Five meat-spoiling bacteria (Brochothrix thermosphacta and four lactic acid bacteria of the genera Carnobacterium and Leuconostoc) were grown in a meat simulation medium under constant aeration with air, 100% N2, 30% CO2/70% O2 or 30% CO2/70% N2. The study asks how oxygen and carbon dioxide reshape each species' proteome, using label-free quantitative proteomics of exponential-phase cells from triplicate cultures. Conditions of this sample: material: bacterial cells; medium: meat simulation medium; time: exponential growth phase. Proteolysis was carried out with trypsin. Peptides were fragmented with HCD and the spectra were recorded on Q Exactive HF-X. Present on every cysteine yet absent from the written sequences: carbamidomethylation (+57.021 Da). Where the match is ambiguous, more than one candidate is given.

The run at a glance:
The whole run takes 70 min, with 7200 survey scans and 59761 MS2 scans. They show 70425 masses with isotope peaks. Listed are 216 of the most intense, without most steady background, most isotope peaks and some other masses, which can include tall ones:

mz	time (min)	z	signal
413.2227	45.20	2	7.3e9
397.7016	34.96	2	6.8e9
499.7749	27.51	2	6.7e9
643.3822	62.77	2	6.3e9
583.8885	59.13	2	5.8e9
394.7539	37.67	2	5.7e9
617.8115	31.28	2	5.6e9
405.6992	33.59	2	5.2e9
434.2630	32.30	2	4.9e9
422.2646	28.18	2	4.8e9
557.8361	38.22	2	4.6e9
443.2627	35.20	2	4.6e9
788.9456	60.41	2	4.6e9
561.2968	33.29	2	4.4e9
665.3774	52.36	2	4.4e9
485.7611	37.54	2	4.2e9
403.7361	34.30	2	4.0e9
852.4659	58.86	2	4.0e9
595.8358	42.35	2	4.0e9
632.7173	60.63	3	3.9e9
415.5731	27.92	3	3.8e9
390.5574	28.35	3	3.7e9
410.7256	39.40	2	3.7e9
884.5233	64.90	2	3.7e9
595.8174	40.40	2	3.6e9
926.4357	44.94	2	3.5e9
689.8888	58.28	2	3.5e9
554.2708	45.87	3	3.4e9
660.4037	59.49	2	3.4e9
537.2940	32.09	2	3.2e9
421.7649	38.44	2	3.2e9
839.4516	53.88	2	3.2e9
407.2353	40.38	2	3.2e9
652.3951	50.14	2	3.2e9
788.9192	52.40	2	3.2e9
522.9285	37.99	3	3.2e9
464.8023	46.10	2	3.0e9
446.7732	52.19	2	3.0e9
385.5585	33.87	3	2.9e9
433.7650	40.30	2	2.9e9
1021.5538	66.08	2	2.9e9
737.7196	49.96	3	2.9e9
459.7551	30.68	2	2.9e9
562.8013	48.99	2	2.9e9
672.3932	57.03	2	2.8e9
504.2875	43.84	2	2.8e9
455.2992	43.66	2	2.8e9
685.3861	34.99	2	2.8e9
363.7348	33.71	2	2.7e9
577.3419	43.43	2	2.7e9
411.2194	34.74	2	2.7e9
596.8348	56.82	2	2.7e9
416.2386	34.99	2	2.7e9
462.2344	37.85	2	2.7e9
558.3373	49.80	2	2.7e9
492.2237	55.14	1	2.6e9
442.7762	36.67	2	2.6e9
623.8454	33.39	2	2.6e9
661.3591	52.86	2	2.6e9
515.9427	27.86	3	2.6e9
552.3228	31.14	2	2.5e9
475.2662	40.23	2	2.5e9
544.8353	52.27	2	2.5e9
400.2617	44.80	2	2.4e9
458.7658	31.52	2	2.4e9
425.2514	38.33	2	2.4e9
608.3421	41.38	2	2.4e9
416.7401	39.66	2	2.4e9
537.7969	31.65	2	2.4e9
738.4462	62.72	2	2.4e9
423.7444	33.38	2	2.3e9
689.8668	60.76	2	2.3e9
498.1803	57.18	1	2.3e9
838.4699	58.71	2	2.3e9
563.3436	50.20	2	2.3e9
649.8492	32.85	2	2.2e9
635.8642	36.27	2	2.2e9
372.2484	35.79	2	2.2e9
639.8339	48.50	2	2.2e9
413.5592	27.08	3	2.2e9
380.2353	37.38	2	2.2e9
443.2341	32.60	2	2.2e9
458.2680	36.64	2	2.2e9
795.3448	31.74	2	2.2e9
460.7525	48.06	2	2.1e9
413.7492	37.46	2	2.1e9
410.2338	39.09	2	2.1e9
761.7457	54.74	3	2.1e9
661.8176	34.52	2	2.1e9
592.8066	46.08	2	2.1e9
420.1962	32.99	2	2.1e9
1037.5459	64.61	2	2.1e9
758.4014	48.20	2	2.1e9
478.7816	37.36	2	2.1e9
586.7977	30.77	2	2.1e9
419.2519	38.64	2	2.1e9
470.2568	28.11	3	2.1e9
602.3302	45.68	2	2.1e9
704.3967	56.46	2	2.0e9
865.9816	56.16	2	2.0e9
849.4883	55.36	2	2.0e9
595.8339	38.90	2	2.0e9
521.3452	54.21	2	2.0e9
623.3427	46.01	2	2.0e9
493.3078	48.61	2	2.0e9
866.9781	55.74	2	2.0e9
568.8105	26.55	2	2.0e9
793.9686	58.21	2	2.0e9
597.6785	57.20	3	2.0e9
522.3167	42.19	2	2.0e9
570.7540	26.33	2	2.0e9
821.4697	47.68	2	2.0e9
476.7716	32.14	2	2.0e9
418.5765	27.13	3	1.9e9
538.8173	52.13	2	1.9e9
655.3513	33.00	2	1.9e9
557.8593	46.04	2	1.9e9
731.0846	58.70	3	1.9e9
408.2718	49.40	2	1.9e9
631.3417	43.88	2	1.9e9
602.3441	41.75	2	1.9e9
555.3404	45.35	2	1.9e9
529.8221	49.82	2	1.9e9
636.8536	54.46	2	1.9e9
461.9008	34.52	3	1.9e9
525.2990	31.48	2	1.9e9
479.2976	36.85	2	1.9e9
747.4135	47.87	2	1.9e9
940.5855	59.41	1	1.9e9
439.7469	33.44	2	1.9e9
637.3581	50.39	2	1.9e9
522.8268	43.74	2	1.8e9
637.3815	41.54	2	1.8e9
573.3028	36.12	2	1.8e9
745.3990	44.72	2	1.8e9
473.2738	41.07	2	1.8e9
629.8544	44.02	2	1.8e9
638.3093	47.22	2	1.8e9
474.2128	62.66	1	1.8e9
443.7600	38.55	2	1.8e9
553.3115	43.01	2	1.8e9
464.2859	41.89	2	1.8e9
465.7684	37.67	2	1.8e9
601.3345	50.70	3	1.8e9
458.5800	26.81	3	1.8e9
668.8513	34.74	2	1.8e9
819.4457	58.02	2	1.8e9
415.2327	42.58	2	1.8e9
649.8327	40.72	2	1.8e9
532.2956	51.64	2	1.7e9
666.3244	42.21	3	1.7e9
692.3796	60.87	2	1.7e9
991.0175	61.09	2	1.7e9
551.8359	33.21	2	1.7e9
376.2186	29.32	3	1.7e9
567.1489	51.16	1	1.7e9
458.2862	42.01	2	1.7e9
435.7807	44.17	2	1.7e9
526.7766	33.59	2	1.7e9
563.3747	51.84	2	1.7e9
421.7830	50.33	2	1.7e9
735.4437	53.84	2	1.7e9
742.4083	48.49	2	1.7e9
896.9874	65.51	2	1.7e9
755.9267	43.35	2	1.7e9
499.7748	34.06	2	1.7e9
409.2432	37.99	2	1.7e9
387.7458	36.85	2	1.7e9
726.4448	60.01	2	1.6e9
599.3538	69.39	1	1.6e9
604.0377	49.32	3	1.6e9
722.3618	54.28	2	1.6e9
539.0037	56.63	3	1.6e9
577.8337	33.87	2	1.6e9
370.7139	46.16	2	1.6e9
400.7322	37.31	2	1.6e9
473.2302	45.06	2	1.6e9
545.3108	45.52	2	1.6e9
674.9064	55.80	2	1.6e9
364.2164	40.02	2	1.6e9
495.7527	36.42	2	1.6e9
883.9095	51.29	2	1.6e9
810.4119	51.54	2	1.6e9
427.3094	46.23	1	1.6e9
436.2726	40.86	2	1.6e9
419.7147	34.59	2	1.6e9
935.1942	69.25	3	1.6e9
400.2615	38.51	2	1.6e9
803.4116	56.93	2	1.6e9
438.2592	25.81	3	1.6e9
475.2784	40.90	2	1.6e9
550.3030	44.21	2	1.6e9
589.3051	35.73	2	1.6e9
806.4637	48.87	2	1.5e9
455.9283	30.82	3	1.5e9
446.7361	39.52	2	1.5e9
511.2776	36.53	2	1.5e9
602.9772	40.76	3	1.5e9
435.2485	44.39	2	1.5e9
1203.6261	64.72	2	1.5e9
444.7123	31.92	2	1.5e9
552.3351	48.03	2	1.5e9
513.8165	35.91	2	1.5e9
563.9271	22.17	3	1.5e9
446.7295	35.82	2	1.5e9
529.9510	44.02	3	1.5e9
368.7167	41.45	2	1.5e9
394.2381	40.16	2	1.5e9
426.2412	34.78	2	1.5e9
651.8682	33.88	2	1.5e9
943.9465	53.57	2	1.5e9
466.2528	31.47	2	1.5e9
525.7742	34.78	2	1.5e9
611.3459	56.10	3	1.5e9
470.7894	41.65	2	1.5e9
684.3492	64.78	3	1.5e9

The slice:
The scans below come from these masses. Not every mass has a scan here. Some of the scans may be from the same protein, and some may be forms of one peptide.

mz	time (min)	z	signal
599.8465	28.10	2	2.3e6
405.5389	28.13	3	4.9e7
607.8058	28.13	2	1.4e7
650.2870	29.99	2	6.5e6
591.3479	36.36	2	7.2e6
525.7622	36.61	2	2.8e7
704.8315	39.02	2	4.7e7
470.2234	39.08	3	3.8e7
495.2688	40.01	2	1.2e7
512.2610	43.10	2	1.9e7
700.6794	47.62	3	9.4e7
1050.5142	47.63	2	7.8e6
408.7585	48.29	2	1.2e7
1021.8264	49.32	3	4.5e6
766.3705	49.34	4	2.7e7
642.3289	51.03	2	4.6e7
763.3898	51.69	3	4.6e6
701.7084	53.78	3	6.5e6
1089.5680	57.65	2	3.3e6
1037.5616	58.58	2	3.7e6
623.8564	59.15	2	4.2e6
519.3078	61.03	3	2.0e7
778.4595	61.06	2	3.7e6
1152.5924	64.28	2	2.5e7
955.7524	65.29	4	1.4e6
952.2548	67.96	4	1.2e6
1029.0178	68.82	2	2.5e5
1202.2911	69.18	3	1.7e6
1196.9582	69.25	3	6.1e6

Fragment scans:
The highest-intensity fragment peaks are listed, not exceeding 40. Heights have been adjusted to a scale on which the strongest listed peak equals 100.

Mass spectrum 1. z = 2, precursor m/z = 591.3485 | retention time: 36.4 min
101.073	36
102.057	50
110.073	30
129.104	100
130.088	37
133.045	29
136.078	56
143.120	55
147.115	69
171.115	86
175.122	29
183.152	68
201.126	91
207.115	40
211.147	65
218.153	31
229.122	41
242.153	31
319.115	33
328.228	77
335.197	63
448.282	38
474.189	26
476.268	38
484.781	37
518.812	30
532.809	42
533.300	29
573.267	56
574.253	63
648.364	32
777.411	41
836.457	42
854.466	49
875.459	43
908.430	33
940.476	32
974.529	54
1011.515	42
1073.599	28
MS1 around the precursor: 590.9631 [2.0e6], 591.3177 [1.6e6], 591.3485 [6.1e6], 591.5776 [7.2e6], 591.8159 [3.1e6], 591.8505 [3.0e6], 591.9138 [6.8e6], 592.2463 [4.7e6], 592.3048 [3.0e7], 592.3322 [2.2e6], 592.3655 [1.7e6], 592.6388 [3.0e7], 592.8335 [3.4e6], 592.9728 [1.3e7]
Marked peaks: 328.228 y3 +PIV; 854.466 b8; 532.809 b10++ +PI; 836.457 b8-H2O
Matches: {"KPGTPNKMPIV": "60%"}
Source protein: Ribosomal RNA small subunit methyltransferase G (rsmG, A0A1D2KFJ5), if the peptide is right

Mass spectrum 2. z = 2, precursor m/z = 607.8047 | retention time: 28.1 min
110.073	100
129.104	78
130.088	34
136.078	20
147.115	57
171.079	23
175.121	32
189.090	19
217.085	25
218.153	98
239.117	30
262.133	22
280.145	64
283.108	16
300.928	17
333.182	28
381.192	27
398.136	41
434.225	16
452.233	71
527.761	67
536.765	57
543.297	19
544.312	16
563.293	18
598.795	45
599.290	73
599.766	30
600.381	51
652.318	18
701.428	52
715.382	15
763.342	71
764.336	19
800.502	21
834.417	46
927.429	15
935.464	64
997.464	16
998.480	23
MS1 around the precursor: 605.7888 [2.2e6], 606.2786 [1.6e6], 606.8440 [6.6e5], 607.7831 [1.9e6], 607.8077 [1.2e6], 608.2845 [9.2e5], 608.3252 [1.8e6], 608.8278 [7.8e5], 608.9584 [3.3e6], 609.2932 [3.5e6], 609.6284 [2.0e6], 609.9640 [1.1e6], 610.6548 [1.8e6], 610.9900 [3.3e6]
Marked peaks: 147.115 y1 +K; 218.153 y2 +A; 333.182 y3 +D; 563.293 y5 +MV; 834.417 y8 +AAE; 935.464 y9 +T; 536.765 y10++ +H; 280.145 b3 +AAH; 381.192 b4 +T; 452.233 b5 +A; 652.318 b7 +AE; 997.464 b10 +MVD; 129.104 y1-H2O; 130.088 y1-NH3; 527.761 y10-H2O++; 262.133 b3-H2O; 434.225 b5-H2O; 598.795 parent-H2O++; 599.290 parent-NH3++; 239.117 internal HT; 110.073 imm(H)
Matches: {"AAHTAAEMVDAK": "99%"}
Source protein: Ribosomal RNA small subunit methyltransferase G (rsmG, A0A1D2KFJ5)

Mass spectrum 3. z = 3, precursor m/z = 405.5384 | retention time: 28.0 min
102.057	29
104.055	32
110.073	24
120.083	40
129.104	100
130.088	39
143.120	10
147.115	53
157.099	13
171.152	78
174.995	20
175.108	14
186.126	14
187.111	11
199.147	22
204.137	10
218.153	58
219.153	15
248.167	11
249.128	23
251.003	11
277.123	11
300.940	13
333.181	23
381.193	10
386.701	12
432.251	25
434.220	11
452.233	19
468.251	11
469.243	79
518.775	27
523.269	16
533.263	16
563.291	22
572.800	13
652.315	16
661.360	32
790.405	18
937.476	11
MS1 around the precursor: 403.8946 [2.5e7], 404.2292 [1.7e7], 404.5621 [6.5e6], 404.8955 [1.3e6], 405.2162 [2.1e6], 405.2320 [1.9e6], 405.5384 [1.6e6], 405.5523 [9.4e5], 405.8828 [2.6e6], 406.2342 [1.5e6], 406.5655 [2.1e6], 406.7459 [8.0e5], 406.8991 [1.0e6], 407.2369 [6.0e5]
Same neutral mass as scan 2, in a different charge state and at about the same time. The peaks in common include that scan's b4, b5, b7, y1, y2, y3 and y5.
Marked peaks: 147.115 y1 +K; 218.153 y2 +A; 333.181 y3 +D; 432.251 y4 +V; 563.291 y5 +M; 381.193 b4; 452.233 b5 +A; 523.269 b6 +A; 652.315 b7 +E; 129.104 y1-H2O; 130.088 y1-NH3; 434.220 b5-H2O; 102.057 imm(E); 104.055 imm(M); 110.073 imm(H)
Matches: {"AAHTAAEMVDAK": "99%"}
Source protein: Ribosomal RNA small subunit methyltransferase G (rsmG, A0A1D2KFJ5)

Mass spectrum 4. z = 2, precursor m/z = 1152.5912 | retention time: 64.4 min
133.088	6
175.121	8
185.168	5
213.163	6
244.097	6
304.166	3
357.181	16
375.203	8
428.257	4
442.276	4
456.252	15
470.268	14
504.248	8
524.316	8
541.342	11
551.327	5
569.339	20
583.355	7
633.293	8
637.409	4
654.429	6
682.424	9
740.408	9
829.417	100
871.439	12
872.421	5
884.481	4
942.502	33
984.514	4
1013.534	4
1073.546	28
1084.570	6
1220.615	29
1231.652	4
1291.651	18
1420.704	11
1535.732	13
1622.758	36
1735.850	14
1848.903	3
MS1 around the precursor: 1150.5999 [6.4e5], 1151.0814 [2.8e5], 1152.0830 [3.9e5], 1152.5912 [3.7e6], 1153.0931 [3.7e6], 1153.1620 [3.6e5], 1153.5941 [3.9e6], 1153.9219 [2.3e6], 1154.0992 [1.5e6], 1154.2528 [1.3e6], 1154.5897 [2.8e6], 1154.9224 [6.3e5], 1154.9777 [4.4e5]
Marked peaks: 175.121 y1 +R; 304.166 y2 +E; 375.203 y3 +A; 504.248 y4 +E; 633.293 y5 +E; 829.417 y7 +PV; 942.502 y8 +L; 1073.546 y9 +M; 1220.615 y10 +F; 1291.651 y11 +A; 1420.704 y12 +E; 1535.732 y13 +D; 1622.758 y14 +S; 1735.850 y15 +L; 213.163 b2 +VL; 456.252 b5 +GGE; 569.339 b6 +L; 682.424 b7 +L; 884.481 b9 +SD; 1013.534 b10 +E; 1084.570 b11 +A; 551.327 b6-H2O; 185.168 a2; 428.257 a5; 541.342 a6; 654.429 a7; 244.097 internal GGE; 357.181 internal LGGE
Matches: {"VLGGELLSDEAFMLPVEEAER": "99%"}
Source protein: Ribosomal RNA small subunit methyltransferase G (rsmG, A0A1D2KFJ5)

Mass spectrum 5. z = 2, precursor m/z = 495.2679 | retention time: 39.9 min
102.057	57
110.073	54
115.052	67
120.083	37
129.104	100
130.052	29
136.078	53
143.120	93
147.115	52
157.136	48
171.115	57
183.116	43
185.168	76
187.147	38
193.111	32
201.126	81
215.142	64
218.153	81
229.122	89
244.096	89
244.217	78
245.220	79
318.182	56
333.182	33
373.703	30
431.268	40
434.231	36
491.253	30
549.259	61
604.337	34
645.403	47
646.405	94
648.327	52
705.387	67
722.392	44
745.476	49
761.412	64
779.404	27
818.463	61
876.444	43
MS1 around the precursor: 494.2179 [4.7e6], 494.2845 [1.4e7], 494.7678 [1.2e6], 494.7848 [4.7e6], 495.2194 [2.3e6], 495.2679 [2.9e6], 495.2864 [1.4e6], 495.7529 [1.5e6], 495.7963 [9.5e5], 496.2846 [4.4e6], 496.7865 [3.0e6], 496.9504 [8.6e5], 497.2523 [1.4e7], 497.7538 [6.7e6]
Marked peaks: 147.115 y1 +K; 218.153 y2 +A; 333.182 y3 +N(deam); 434.231 y4 +T; 549.259 y5 +D; 648.327 y6 +V; 761.412 y7 +L; 876.444 y8 +D; 229.122 b2 +LD; 129.104 y1-H2O; 201.126 a2
Matches: {"LDLVDTN(deam)AK": "99%"}
Source protein: L-lactate dehydrogenase (lctE, A0A1D2KFU4)

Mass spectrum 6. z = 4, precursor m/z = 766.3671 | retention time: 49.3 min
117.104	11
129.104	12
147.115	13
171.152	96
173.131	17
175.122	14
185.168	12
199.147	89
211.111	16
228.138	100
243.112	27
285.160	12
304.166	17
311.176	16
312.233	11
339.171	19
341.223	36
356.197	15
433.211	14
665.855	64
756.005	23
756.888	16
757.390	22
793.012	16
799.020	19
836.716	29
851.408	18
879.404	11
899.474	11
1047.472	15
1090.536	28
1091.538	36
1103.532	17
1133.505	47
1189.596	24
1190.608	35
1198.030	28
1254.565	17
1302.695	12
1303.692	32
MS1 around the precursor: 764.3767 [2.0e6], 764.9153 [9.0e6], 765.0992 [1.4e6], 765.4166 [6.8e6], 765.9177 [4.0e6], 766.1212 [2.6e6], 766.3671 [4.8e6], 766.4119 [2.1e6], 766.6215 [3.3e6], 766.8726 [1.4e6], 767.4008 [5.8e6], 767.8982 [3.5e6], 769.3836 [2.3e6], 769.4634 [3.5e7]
Marked peaks: 175.122 y1 +R; 304.166 y2 +E; 433.211 y3 +E; 851.408 y13++; 1047.472 y16++ +YND; 1133.505 y18++ +GD; 756.005 y18+++; 1198.030 y19++ +E; 799.020 y19+++; 1254.565 y20++ +L; 836.716 y20+++; 879.404 y22+++ +GA; 199.147 b2 +VV; 312.233 b3 +L; 171.152 a2; 228.138 internal IN
Matches: {"VVLN(deam)GALEGDYNDHIEFINREDDEER": "80%", "VVLNGALEGDYNDHIEFINREDDEER selected as M+1": "5%"}
The 1 Da shift has two readings: isotope or deamidation.
Source protein: Glutaredoxin (BTBSAS_140013, A0A1D2K7X3)

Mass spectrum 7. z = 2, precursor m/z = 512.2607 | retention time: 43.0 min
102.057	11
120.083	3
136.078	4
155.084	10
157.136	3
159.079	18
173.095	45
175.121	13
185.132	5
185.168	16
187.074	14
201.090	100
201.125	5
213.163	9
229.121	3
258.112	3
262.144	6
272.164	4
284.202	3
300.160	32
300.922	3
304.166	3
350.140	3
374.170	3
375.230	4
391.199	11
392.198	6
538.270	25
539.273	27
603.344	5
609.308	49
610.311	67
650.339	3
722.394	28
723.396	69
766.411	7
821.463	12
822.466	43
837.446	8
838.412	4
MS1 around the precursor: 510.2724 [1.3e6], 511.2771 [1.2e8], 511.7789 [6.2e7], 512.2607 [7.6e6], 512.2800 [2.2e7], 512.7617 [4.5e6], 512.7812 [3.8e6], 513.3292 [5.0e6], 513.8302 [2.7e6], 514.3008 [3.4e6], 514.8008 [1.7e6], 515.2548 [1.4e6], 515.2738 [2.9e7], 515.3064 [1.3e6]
Marked peaks: 262.144 y2 +DK; 375.230 y3 +I; 603.344 y5 +DI; 766.411 y6 +Y; 837.446 y7 +A; 187.074 b2 +DA; 258.112 b3 +A; 159.079 a2; 136.078 imm(Y)
Matches: {"DAAYDIIDK": "90%"}
Source protein: L-lactate dehydrogenase (lctE, A0A1D2KFU4)

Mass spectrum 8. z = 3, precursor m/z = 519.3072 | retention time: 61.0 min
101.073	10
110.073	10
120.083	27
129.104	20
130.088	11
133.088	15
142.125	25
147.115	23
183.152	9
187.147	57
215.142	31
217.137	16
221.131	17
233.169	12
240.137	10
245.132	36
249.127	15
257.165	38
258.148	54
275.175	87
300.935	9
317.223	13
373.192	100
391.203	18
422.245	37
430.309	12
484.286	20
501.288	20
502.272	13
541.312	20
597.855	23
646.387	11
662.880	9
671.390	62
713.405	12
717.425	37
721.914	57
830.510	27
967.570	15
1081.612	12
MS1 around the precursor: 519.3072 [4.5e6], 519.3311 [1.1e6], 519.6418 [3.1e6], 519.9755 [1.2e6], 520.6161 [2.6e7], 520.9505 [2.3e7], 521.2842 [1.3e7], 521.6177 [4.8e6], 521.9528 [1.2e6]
Marked peaks: 147.115 y1 +K; 317.223 y3 +GL; 430.309 y4 +L; 646.387 y6 +SE; 717.425 y7 +A; 830.510 y8 +L; 967.570 y9 +H; 484.286 y9++; 1081.612 y10 +N; 541.312 y10++; 597.855 y11++ +L; 671.390 y12++ +F; 721.914 y13++ +T; 215.142 b2 +IT; 129.104 y1-H2O; 130.088 y1-NH3; 662.880 y12-NH3++; 713.405 y13-NH3++; 187.147 a2; 221.131 internal TF-CO; 249.127 internal TF; 110.073 imm(H); 120.083 imm(F)
Matches: {"ITFLNHLASELGLK": "99%"}
Source protein: Ribosomal RNA small subunit methyltransferase G (rsmG, A0A1D2KFJ5)

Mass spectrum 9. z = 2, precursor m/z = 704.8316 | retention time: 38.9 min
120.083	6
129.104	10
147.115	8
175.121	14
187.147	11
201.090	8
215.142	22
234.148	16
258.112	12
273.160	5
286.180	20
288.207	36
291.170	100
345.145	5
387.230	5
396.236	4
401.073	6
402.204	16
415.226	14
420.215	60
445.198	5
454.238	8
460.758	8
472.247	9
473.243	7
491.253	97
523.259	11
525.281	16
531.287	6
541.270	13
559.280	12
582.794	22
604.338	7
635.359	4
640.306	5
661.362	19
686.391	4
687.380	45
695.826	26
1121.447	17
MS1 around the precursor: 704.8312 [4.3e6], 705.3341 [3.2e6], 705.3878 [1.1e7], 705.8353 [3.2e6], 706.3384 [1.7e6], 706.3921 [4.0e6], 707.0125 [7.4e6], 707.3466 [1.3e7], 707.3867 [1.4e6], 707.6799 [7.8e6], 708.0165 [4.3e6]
Marked peaks: 175.121 y1 +R; 288.207 y2 +L; 635.359 y5 +FAE; 396.236 y6++ +R; 460.758 y7++ +E; 525.281 y8++ +E; 582.794 y9++ +D; 640.306 y10++ +D; 1121.447 b9; 387.230 y6-H2O++; 695.826 parent-H2O++; 120.083 imm(F)
Matches: {"EDDEERFAELR": "99%"}
Source protein: Glutaredoxin (BTBSAS_140013, A0A1D2K7X3)

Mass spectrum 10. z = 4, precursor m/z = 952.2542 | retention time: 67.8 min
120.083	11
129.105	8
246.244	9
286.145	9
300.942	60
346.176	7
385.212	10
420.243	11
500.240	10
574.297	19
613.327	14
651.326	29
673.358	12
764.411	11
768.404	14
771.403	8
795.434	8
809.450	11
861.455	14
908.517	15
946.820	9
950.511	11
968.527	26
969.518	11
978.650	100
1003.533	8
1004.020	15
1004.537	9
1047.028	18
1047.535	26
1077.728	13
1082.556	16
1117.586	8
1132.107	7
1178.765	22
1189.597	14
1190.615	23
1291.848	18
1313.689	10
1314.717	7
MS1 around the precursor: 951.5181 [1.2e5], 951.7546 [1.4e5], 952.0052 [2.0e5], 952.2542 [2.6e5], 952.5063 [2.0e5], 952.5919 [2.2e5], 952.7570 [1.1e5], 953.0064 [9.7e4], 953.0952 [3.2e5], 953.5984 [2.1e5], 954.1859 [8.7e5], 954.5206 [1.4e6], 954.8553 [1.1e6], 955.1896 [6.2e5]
Marked peaks: 651.326 y5; 764.411 y6 +I; 1190.615 y10; 574.297 y15+++; 1003.533 y18++ +GEV; 1047.028 y19++ +S; 1082.556 y20++ +A; 1132.107 y21++ +V; 1189.597 y22++ +D; 768.404 b6; 968.527 b8 +TV; 1313.689 b11 +PTF; 771.403 b13++ +ID; 129.105 y1-H2O; 950.511 b8-H2O; 1047.535 b9-H2O; 286.145 internal DVA; 346.176 internal PTF; 673.358 internal PTFIDV; 120.083 imm(F)
Matches: {"SKYEFLTVPTFIDVASGEVLSDSKPDTIIPFMEK selected as M+2": "90%"}
Source protein: Glutaredoxin (BTBSAS_140013, A0A1D2K7X3)

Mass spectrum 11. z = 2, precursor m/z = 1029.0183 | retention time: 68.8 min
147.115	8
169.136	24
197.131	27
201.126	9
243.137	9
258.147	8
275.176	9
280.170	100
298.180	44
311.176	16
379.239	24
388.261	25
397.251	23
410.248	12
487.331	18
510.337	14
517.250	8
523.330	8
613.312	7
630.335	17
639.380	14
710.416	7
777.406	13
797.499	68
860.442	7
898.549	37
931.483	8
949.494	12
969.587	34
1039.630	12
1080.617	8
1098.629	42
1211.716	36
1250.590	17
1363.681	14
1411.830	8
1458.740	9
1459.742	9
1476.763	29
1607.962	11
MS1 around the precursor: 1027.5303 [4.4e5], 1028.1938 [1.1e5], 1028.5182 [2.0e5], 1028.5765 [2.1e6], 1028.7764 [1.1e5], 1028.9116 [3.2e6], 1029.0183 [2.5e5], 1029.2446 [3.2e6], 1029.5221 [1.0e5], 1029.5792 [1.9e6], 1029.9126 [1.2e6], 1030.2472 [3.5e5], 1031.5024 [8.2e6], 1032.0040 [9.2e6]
Marked peaks: none
Matches: no reliable match

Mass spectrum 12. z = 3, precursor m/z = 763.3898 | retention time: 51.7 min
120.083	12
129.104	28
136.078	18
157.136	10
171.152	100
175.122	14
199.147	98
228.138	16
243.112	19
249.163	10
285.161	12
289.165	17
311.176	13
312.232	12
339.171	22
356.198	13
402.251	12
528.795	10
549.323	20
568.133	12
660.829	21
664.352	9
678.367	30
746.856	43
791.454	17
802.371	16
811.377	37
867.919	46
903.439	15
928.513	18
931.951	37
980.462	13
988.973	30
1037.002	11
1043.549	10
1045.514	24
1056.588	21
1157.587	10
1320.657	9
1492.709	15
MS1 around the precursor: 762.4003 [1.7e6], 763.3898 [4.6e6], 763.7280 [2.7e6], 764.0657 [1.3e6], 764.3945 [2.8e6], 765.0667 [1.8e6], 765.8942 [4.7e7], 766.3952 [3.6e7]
Marked peaks: 175.122 y1 +R; 289.165 y2 +N; 402.251 y3 +I; 549.323 y4 +F; 678.367 y5 +E; 791.454 y6 +I; 928.513 y7 +H; 1043.549 y8 +D; 1157.587 y9 +N; 1320.657 y10 +Y; 660.829 y10++; 1492.709 y12 +GD; 746.856 y12++; 811.377 y13++ +E; 867.919 y14++ +L; 903.439 y15++ +A; 931.951 y16++ +G; 988.973 y17++ +N; 1045.514 y18++ +L; 199.147 b2 +VV; 312.232 b3 +L; 802.371 y13-H2O++; 980.462 y17-NH3++; 1037.002 y18-NH3++; 171.152 a2; 228.138 internal LN; 243.112 internal NGA; 285.161 internal LNG; 356.198 internal LNGA; 120.083 imm(F); 136.078 imm(Y)
Matches: {"VVLNGALEGDYNDHIEFINR": "99%"}
Source protein: Glutaredoxin (BTBSAS_140013, A0A1D2K7X3)

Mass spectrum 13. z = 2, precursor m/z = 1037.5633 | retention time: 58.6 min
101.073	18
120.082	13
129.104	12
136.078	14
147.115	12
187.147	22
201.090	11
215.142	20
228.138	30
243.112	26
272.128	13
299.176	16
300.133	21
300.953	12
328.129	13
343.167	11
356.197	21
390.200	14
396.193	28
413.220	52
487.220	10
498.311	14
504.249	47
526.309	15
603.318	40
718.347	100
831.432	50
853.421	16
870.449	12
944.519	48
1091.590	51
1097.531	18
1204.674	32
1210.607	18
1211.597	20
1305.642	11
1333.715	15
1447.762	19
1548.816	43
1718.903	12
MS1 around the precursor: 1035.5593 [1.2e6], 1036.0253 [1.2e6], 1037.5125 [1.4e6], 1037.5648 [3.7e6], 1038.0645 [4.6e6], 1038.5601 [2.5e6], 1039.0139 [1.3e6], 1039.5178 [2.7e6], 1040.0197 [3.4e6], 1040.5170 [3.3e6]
Marked peaks: 147.115 y1 +K; 390.200 y3 +NE; 504.249 y4 +N; 603.318 y5 +V; 718.347 y6 +D; 831.432 y7 +I; 944.519 y8 +L; 1091.590 y9 +F; 1204.674 y10 +L; 1333.715 y11 +E; 1447.762 y12 +N; 1548.816 y13 +T; 228.138 b2 +IN; 356.197 b3 +Q; 413.220 b4 +G; 526.309 b5 +I; 870.449 b8 +TNE; 129.104 y1-H2O; 487.220 y4-NH3; 396.193 b4-NH3; 853.421 b8-NH3; 498.311 a5; 187.147 internal IT-CO; 215.142 internal IT; 243.112 internal NQ; 299.176 internal QGI; 300.133 internal NQG; 101.073 imm(Q); 120.082 imm(F)
Matches: {"INQGITNELFLIDVNNEK": "99%"}
Source protein: L-lactate dehydrogenase (lctE, A0A1D2KFU4)

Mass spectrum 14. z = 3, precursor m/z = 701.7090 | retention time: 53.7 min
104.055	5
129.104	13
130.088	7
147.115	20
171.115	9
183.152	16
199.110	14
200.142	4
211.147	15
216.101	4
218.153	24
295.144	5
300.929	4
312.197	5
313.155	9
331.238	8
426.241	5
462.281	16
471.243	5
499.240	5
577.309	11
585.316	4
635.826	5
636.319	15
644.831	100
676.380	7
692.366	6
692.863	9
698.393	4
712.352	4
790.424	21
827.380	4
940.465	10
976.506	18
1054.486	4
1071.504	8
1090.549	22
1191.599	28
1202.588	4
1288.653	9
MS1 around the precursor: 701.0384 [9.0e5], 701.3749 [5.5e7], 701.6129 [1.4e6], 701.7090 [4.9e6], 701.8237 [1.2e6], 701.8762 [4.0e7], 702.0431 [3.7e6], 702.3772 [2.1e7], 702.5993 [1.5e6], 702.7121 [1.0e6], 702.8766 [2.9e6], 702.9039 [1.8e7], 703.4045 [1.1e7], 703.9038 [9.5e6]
Marked peaks: 147.115 y1 +K; 218.153 y2 +A; 698.393 y6; 130.088 y1-NH3
Matches: {"SNTINQLKEDYVLFGYAK": "55%"}
Source protein: ABC transporter permease (appB, A0A1D2LCJ2), if the peptide is right

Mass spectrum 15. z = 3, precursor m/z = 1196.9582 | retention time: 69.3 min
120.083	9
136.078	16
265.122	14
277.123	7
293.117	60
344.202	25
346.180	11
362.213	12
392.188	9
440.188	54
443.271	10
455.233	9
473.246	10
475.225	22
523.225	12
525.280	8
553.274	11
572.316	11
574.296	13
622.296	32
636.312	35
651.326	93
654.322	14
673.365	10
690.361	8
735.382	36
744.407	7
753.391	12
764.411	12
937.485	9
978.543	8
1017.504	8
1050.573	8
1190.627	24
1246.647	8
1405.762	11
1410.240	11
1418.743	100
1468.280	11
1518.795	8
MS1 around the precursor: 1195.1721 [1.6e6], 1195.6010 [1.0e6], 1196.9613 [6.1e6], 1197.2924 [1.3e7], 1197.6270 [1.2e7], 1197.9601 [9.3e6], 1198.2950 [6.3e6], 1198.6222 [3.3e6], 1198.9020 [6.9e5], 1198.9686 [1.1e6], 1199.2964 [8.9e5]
Marked peaks: 651.326 y5; 764.411 y6 +I; 978.543 y8 +TI; 1190.627 y10 +PD; 1405.762 y12 +SK; 1418.743 y26++; 1468.280 y27++ +V; 1518.795 y28++ +T; 293.117 b2 +YE; 440.188 b3 +F; 553.274 b4 +L; 654.322 b5 +T; 753.391 b6 +V; 636.312 b5-H2O; 735.382 b6-H2O; 265.122 a2; 525.280 a4; 277.123 internal EF; 344.202 internal FLT-H2O; 346.180 internal PTF; 362.213 internal FLT; 574.296 internal PTFID; 673.365 internal PTFIDV; 120.083 imm(F); 136.078 imm(Y)
Matches: {"YEFLTVPTFIDVASGEVLSDSKPDTIIPFMEK": "90%"}
Source protein: Glutaredoxin (BTBSAS_140013, A0A1D2K7X3)

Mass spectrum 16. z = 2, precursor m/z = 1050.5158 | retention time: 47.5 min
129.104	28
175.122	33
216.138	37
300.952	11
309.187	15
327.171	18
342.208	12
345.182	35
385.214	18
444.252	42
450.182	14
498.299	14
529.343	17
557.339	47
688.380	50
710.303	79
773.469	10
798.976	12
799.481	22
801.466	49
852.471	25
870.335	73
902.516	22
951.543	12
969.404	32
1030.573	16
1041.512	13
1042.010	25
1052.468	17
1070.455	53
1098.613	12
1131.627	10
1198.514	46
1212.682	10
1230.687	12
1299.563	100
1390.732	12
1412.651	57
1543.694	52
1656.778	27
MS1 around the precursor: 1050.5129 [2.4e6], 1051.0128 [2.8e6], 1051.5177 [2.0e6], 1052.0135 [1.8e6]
Marked peaks: 175.122 y1 +R; 450.182 y3 +CD; 710.303 y5 +PY; 870.335 y6 +C; 969.404 y7 +V; 1070.455 y8 +T; 1198.514 y9 +Q; 1299.563 y10 +T; 1412.651 y11 +L; 1543.694 y12 +M; 1656.778 y13 +L; 216.138 b2 +SK; 345.182 b3 +E; 444.252 b4 +V; 557.339 b5 +L; 688.380 b6 +M; 801.466 b7 +L; 902.516 b8 +T; 1030.573 b9 +Q; 1131.627 b10 +T; 1230.687 b11 +V; 1390.732 b12 +C; 327.171 b3-H2O; 1212.682 b11-H2O; 529.343 a5; 773.469 a7; 1041.512 parent-H2O++; 1042.010 parent-NH3++; 342.208 internal EVL
Matches: {"SKEVLMLTQTVCPYCDR": "99%"}
Source protein: Glutaredoxin (BTBSAS_140013, A0A1D2K7X3)

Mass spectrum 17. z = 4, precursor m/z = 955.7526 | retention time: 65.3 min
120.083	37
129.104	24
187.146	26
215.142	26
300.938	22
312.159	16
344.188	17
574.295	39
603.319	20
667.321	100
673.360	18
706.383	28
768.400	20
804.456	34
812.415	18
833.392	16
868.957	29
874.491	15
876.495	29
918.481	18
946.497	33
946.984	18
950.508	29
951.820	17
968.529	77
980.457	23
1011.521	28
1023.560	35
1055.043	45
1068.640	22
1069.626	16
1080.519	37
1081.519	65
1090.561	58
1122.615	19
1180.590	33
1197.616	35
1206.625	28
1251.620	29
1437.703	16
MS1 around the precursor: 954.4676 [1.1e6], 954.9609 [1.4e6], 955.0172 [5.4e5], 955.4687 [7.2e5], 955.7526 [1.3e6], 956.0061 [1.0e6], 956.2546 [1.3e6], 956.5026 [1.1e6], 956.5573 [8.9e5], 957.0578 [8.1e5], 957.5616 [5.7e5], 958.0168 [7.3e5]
Marked peaks: 667.321 y5; 1206.625 y10; 812.415 y14++; 868.957 y15++ +L; 918.481 y16++ +V; 1011.521 y18++ +GE; 1055.043 y19++ +S; 1090.561 y20++ +A; 1197.616 y22++ +DV; 768.400 b6; 968.529 b8 +TV; 129.104 y1-H2O; 603.319 y5-CH4SO; 950.508 b8-H2O; 574.295 internal PTFID; 673.360 internal PTFIDV; 120.083 imm(F)
Matches: {"SKYEFLTVPTFIDVASGEVLSDSKPDTIIPFM(ox)EK": "90%"}
Source protein: Glutaredoxin (BTBSAS_140013, A0A1D2K7X3)

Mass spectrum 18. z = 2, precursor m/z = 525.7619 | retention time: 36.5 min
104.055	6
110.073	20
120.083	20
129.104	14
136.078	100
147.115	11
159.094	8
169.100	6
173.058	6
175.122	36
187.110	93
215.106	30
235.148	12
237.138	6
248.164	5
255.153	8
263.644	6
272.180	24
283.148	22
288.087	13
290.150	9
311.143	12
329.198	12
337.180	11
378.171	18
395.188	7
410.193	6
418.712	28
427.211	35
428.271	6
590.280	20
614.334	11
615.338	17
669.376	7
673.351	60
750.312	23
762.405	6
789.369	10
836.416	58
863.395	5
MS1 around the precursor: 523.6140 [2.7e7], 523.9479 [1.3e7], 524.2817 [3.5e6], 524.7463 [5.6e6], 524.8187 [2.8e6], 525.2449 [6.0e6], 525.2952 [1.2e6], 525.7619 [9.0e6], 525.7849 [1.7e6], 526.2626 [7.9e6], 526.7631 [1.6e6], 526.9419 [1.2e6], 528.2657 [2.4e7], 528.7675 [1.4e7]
Marked peaks: 175.122 y1 +R; 290.150 y2 +D; 427.211 y3 +H; 263.644 y4++ +V; 673.351 y5 +F; 337.180 y5++; 836.416 y6 +Y; 418.712 y6++; 215.106 b2 +DV; 378.171 b3 +Y; 187.110 a2; 237.138 internal VH; 283.148 internal YF-CO; 311.143 internal YF; 110.073 imm(H); 120.083 imm(F); 136.078 imm(Y)
Matches: {"DVYFVHDR": "99%"}
Source protein: Ribosomal RNA small subunit methyltransferase G (rsmG, A0A1D2KFJ5)

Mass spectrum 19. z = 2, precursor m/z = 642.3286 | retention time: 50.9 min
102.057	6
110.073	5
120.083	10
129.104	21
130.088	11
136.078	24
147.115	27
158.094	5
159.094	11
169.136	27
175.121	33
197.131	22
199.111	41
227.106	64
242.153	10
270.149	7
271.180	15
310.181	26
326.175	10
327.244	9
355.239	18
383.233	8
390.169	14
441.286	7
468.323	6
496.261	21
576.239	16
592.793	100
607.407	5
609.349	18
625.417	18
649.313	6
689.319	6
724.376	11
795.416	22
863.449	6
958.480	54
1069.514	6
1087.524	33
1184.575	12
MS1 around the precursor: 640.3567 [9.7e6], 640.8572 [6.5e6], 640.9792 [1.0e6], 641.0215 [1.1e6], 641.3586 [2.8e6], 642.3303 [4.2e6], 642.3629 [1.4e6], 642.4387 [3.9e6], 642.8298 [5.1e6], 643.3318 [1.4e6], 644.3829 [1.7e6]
Marked peaks: 147.115 y1 +K; 310.181 y2 +Y; 496.261 y3 +W; 609.349 y4 +I; 724.376 y5 +D; 795.416 y6 +A; 958.480 y7 +Y; 1087.524 y8 +E; 1184.575 y9 +P; 592.793 y9++; 197.131 b2 +VP; 326.175 b3 +E; 129.104 y1-H2O; 130.088 y1-NH3; 1069.514 y8-H2O; 169.136 a2; 199.111 internal PE-CO; 227.106 internal PE; 390.169 internal PEY; 576.239 internal PEYAD; 689.319 internal PEYADI; 102.057 imm(E); 136.078 imm(Y); 159.094 imm(W)
Matches: {"VPEYADIWYK": "99%"}
Source protein: GNAT family N-acetyltransferase (BTBSAS_120059, A0A1D2JQN5)

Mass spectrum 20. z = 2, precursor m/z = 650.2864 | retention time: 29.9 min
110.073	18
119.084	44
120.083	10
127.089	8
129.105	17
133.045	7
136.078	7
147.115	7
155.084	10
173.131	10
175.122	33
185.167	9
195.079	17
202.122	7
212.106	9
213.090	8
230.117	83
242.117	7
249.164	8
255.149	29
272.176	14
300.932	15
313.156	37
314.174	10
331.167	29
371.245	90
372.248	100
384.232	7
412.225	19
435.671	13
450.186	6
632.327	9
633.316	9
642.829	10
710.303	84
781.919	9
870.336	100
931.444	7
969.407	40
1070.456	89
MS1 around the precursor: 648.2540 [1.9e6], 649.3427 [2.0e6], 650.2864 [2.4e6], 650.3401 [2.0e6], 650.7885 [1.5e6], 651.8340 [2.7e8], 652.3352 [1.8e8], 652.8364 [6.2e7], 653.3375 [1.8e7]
Relative to scan 16, the neutral mass is about 800.46 Da lighter. Shared peaks include scan 16's y1, y3, y5, y6, y7 and y8. Moved by the same mass: scan 16's b9 to 230.117 (b2 here), b10 to 331.167 (b3 here).
Marked peaks: 175.122 y1 +R; 450.186 y3 +CD; 710.303 y5 +PY; 870.336 y6 +C; 435.671 y6++; 969.407 y7 +V; 1070.456 y8 +T; 230.117 b2 +TQ; 331.167 b3 +T; 212.106 b2-H2O; 213.090 b2-NH3; 313.156 b3-H2O; 412.225 b4-H2O; 202.122 a2; 133.045 imm(C(cam)); 136.078 imm(Y)
Matches: {"TQTVCPYCDR": "99%"}
Source protein: Glutaredoxin (BTBSAS_140013, A0A1D2K7X3)

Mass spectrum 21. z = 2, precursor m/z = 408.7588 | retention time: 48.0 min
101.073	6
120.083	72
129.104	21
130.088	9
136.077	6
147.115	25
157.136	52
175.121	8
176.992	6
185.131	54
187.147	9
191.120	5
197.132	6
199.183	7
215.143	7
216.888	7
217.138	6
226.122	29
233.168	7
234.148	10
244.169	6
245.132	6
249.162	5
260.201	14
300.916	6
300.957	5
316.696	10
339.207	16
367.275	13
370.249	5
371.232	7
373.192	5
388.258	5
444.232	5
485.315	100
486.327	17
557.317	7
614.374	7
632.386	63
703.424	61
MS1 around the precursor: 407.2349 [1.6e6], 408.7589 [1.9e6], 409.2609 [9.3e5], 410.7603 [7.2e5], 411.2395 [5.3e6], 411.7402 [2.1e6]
Marked peaks: 147.115 y1 +K; 260.201 y2 +L; 388.258 y3 +Q; 485.315 y4 +P; 632.386 y5 +F; 316.696 y5++; 703.424 y6 +A; 185.131 b2 +IA; 557.317 b5 +FPQ; 129.104 y1-H2O; 130.088 y1-NH3; 370.249 y3-H2O; 371.232 y3-NH3; 157.136 a2; 217.138 internal FP-CO; 226.122 internal PQ; 245.132 internal FP; 339.207 internal PQL; 373.192 internal FPQ; 444.232 internal AFPQ; 101.073 imm(Q); 120.083 imm(F)
Matches: {"IAFPQLK": "99%"}
Source protein: Ribosomal RNA small subunit methyltransferase G (rsmG, A0A1D2KFJ5)

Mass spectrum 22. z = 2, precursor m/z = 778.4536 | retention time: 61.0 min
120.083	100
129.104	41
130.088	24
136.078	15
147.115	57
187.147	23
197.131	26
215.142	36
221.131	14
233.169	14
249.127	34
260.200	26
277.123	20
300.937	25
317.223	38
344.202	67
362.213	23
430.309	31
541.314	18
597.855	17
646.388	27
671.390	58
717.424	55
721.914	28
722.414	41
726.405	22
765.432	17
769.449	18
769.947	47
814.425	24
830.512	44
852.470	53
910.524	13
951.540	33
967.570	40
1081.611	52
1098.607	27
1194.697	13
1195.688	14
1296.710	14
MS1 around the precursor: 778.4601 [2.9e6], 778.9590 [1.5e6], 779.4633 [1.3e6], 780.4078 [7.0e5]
The same neutral mass as scan 8, at another charge and at about the same time. Recurring here: scan 8's y7, y8, y9, y10, y10++, y11++, y12++ and y13++.
Marked peaks: 147.115 y1 +K; 260.200 y2 +L; 317.223 y3 +G; 430.309 y4 +L; 646.388 y6 +SE; 717.424 y7 +A; 830.512 y8 +L; 967.570 y9 +H; 1081.611 y10 +N; 541.314 y10++; 1194.697 y11 +L; 597.855 y11++; 671.390 y12++ +F; 721.914 y13++ +T; 215.142 b2 +IT; 362.213 b3 +F; 726.405 b6 +LNH; 910.524 b8 +LA; 1296.710 b12; 129.104 y1-H2O; 130.088 y1-NH3; 197.131 b2-H2O; 344.202 b3-H2O; 187.147 a2; 769.449 parent-H2O++; 769.947 parent-NH3++; 221.131 internal TF-CO; 249.127 internal TF; 120.083 imm(F); 722.414 y13++ isotope
Matches: {"ITFLNHLASELGLK": "90%"}
Source protein: Ribosomal RNA small subunit methyltransferase G (rsmG, A0A1D2KFJ5)

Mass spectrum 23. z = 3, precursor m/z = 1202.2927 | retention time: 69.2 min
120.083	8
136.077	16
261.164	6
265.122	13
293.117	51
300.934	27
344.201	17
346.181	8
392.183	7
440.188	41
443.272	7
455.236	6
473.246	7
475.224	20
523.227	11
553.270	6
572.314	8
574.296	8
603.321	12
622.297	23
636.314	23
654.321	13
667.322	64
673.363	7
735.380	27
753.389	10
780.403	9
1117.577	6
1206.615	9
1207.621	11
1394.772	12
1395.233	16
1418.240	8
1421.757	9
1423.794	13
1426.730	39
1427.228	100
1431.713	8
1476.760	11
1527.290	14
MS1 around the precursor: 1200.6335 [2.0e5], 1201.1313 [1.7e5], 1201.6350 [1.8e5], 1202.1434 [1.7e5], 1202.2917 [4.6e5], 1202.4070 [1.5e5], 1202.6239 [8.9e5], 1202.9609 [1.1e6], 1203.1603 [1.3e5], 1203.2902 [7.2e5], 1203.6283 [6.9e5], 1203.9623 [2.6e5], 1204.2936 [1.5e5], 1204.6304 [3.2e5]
Relative to scan 15, this peptide measures about 16.00 Da heavier. Recurring here: that scan's b2, b3, b4, b5 and b6. Moved by the same mass, divided by the ion's charge: scan 15's y5 to 667.322, y6 to 780.403, y10 to 1206.615, y12 to 1421.757, y26++ to 1426.730.
Marked peaks: 667.322 y5; 780.403 y6 +I; 1206.615 y10; 1421.757 y12 +SK; 1426.730 y26++; 293.117 b2 +YE; 440.188 b3 +F; 553.270 b4 +L; 654.321 b5 +T; 753.389 b6 +V; 603.321 y5-CH4SO; 1418.240 y26-NH3++; 636.314 b5-H2O; 735.380 b6-H2O; 265.122 a2; 261.164 internal FL; 346.181 internal PTF; 574.296 internal PTFID; 673.363 internal PTFIDV; 120.083 imm(F); 136.077 imm(Y); 1207.621 y10 isotope; 1427.228 y26++ isotope
Matches: {"YEFLTVPTFIDVASGEVLSDSKPDTIIPFM(ox)EK": "90%"}
Source protein: Glutaredoxin (BTBSAS_140013, A0A1D2K7X3)

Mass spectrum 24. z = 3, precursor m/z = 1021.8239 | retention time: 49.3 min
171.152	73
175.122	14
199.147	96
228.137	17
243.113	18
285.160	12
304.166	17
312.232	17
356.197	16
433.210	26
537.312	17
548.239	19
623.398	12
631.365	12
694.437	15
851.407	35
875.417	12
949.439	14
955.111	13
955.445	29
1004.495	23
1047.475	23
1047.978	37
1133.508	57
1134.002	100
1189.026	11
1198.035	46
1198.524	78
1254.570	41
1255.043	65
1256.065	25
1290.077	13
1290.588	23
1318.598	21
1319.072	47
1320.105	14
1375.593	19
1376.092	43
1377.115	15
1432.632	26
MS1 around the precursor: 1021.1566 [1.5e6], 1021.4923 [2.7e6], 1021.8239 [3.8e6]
Marked peaks: 175.122 y1 +R; 304.166 y2 +E; 433.210 y3 +E; 548.239 y4 +D; 851.407 y13++; 1047.475 y16++ +YND; 1133.508 y18++ +GD; 1254.570 y20++ +LE; 1290.077 y21++ +A; 1318.598 y22++ +G; 955.445 y24+++ +LN(deam); 199.147 b2 +VV; 312.232 b3 +L; 1189.026 y19-H2O++; 537.312 b6-H2O; 171.152 a2; 228.137 internal IN; 1047.978 y16++ isotope; 1134.002 y18++ isotope; 1290.588 y21++ isotope
Matches: {"VVLN(deam)GALEGDYNDHIEFINREDDEER selected as M+1": "85%"}
Source protein: Glutaredoxin (BTBSAS_140013, A0A1D2K7X3)

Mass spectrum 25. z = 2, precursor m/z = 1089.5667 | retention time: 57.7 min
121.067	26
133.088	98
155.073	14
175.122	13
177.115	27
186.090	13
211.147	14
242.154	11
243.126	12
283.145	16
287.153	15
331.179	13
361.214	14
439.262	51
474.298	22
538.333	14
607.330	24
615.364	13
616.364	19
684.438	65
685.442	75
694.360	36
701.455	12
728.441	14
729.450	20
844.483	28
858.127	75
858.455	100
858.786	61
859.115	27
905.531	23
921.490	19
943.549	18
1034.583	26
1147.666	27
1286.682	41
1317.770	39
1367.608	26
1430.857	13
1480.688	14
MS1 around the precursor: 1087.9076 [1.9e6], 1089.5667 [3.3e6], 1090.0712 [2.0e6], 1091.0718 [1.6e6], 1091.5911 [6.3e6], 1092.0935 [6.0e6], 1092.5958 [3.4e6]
Marked peaks: 175.122 y1 +R; 607.330 y5; 694.360 y6 +S; 921.490 y8 +NI; 1034.583 y9 +L; 1147.666 y10 +I; 1317.770 y12 +GI; 1430.857 y13 +I
Matches: {"ASNCEGQIGIILNISPTYAR selected as M+1": "90%"}

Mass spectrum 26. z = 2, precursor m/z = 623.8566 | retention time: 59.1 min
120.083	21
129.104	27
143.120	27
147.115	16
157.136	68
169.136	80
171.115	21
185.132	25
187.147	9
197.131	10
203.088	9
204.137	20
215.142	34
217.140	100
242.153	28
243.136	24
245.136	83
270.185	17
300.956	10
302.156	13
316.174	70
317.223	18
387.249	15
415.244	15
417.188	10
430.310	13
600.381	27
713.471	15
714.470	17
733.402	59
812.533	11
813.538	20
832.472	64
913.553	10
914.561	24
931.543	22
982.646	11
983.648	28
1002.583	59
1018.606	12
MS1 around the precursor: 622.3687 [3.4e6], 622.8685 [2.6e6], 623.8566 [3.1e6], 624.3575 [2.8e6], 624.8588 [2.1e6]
Marked peaks: 147.115 y1 +K; 204.137 y2 +G; 317.223 y3 +L; 430.310 y4 +L; 733.402 y7 +GMD; 832.472 y8 +V; 931.543 y9 +V; 1002.583 y10 +A; 245.136 b2 +LM; 316.174 b3 +A; 415.244 b4 +V; 129.104 y1-H2O; 217.140 a2; 387.249 a4; 143.120 internal AV-CO; 171.115 internal AV; 203.088 internal MA; 270.185 internal AVV; 302.156 internal MAV; 417.188 internal GMDL
Matches: {"LMAVVGMDLLGK": "99%"}
Source protein: Redox-sensing transcriptional repressor Rex (rex, A0A291BVY3)

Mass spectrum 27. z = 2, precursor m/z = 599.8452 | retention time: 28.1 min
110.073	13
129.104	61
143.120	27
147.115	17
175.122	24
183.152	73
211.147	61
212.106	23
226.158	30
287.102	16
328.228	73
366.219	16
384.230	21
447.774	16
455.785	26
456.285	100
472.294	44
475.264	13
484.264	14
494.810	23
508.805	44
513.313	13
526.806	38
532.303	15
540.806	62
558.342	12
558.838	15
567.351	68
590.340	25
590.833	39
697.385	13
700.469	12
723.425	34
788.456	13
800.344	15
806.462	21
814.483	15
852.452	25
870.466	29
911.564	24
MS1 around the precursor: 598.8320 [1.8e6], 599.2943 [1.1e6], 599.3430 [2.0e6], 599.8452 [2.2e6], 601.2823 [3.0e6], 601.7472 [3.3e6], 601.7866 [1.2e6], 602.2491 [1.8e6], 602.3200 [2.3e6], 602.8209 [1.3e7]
Marked peaks: 328.228 y3 +PIV; 475.264 y4 +M(ox); 226.158 b2 +KP; 384.230 b4 +GT; 723.425 b7 +PNK; 870.466 b8 +M(ox); 484.264 b9++ +P; 540.806 b10++ +I; 366.219 b4-H2O; 806.462 b8-CH4SO; 852.452 b8-H2O; 590.340 parent-H2O++; 590.833 parent-NH3++; 697.385 internal PNKM(ox)PI
Matches: {"KPGTPNKM(ox)PIV selected as M+1": "99%"}
Source protein: Ribosomal RNA small subunit methyltransferase G (rsmG, A0A1D2KFJ5)

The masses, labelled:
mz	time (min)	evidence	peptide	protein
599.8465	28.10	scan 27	KPGTPNKM(ox)PIV selected as M+1	rsmG
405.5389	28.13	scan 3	AAHTAAEMVDAK	rsmG
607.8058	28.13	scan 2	AAHTAAEMVDAK	rsmG
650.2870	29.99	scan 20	TQTVCPYCDR	Glutaredoxin (A0A1D2K7X3)
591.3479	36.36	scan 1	KPGTPNKMPIV (uncertain)	rsmG, if the peptide is right
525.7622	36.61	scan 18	DVYFVHDR	rsmG
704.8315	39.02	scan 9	EDDEERFAELR	Glutaredoxin (A0A1D2K7X3)
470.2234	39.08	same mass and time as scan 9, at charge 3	EDDEERFAELR	Glutaredoxin (A0A1D2K7X3)
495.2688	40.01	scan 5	LDLVDTN(deam)AK	lctE
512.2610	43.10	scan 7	DAAYDIIDK	lctE
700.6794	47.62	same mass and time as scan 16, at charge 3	SKEVLMLTQTVCPYCDR	Glutaredoxin (A0A1D2K7X3)
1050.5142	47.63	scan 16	SKEVLMLTQTVCPYCDR	Glutaredoxin (A0A1D2K7X3)
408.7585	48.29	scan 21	IAFPQLK	rsmG
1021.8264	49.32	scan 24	VVLN(deam)GALEGDYNDHIEFINREDDEER selected as M+1	Glutaredoxin (A0A1D2K7X3)
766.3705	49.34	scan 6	VVLN(deam)GALEGDYNDHIEFINREDDEER (uncertain)	Glutaredoxin (A0A1D2K7X3)
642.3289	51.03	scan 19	VPEYADIWYK	GNAT family N-acetyltransferase (A0A1D2JQN5)
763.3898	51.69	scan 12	VVLNGALEGDYNDHIEFINR	Glutaredoxin (A0A1D2K7X3)
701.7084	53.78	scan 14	SNTINQLKEDYVLFGYAK (uncertain)	appB, if the peptide is right
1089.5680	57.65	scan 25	ASNCEGQIGIILNISPTYAR selected as M+1	-
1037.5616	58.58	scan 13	INQGITNELFLIDVNNEK	lctE
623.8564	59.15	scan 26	LMAVVGMDLLGK	rex
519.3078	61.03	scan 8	ITFLNHLASELGLK	rsmG
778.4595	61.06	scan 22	ITFLNHLASELGLK	rsmG
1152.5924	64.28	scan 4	VLGGELLSDEAFMLPVEEAER	rsmG
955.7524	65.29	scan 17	SKYEFLTVPTFIDVASGEVLSDSKPDTIIPFM(ox)EK	Glutaredoxin (A0A1D2K7X3)
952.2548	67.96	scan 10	SKYEFLTVPTFIDVASGEVLSDSKPDTIIPFMEK selected as M+2	Glutaredoxin (A0A1D2K7X3)
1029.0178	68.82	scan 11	unassigned	-
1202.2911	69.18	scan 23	YEFLTVPTFIDVASGEVLSDSKPDTIIPFM(ox)EK	Glutaredoxin (A0A1D2K7X3)
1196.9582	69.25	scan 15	YEFLTVPTFIDVASGEVLSDSKPDTIIPFMEK	Glutaredoxin (A0A1D2K7X3)

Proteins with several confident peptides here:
- Scans 2, 3, 4, 8, 18, 21, 22 and 27: 6 peptides of Ribosomal RNA small subunit methyltransferase G (rsmG, A0A1D2KFJ5). These scans cover residues 89-95, 106-127, 174-185, 190-210 and 228-238 of its 238 residues. Scan 1 may belong here too.
- Scans 5, 7 and 13: 3 peptides of L-lactate dehydrogenase (lctE, A0A1D2KFU4). These scans cover residues 25-42, 92-100 and 216-224 of its 310 residues.
- Scans 6, 9, 10, 12, 15, 16, 17, 20, 23 and 24: 7 peptides of Glutaredoxin (BTBSAS_140013, A0A1D2K7X3). These scans cover residues 2-18 and 21-85 of its 89 residues.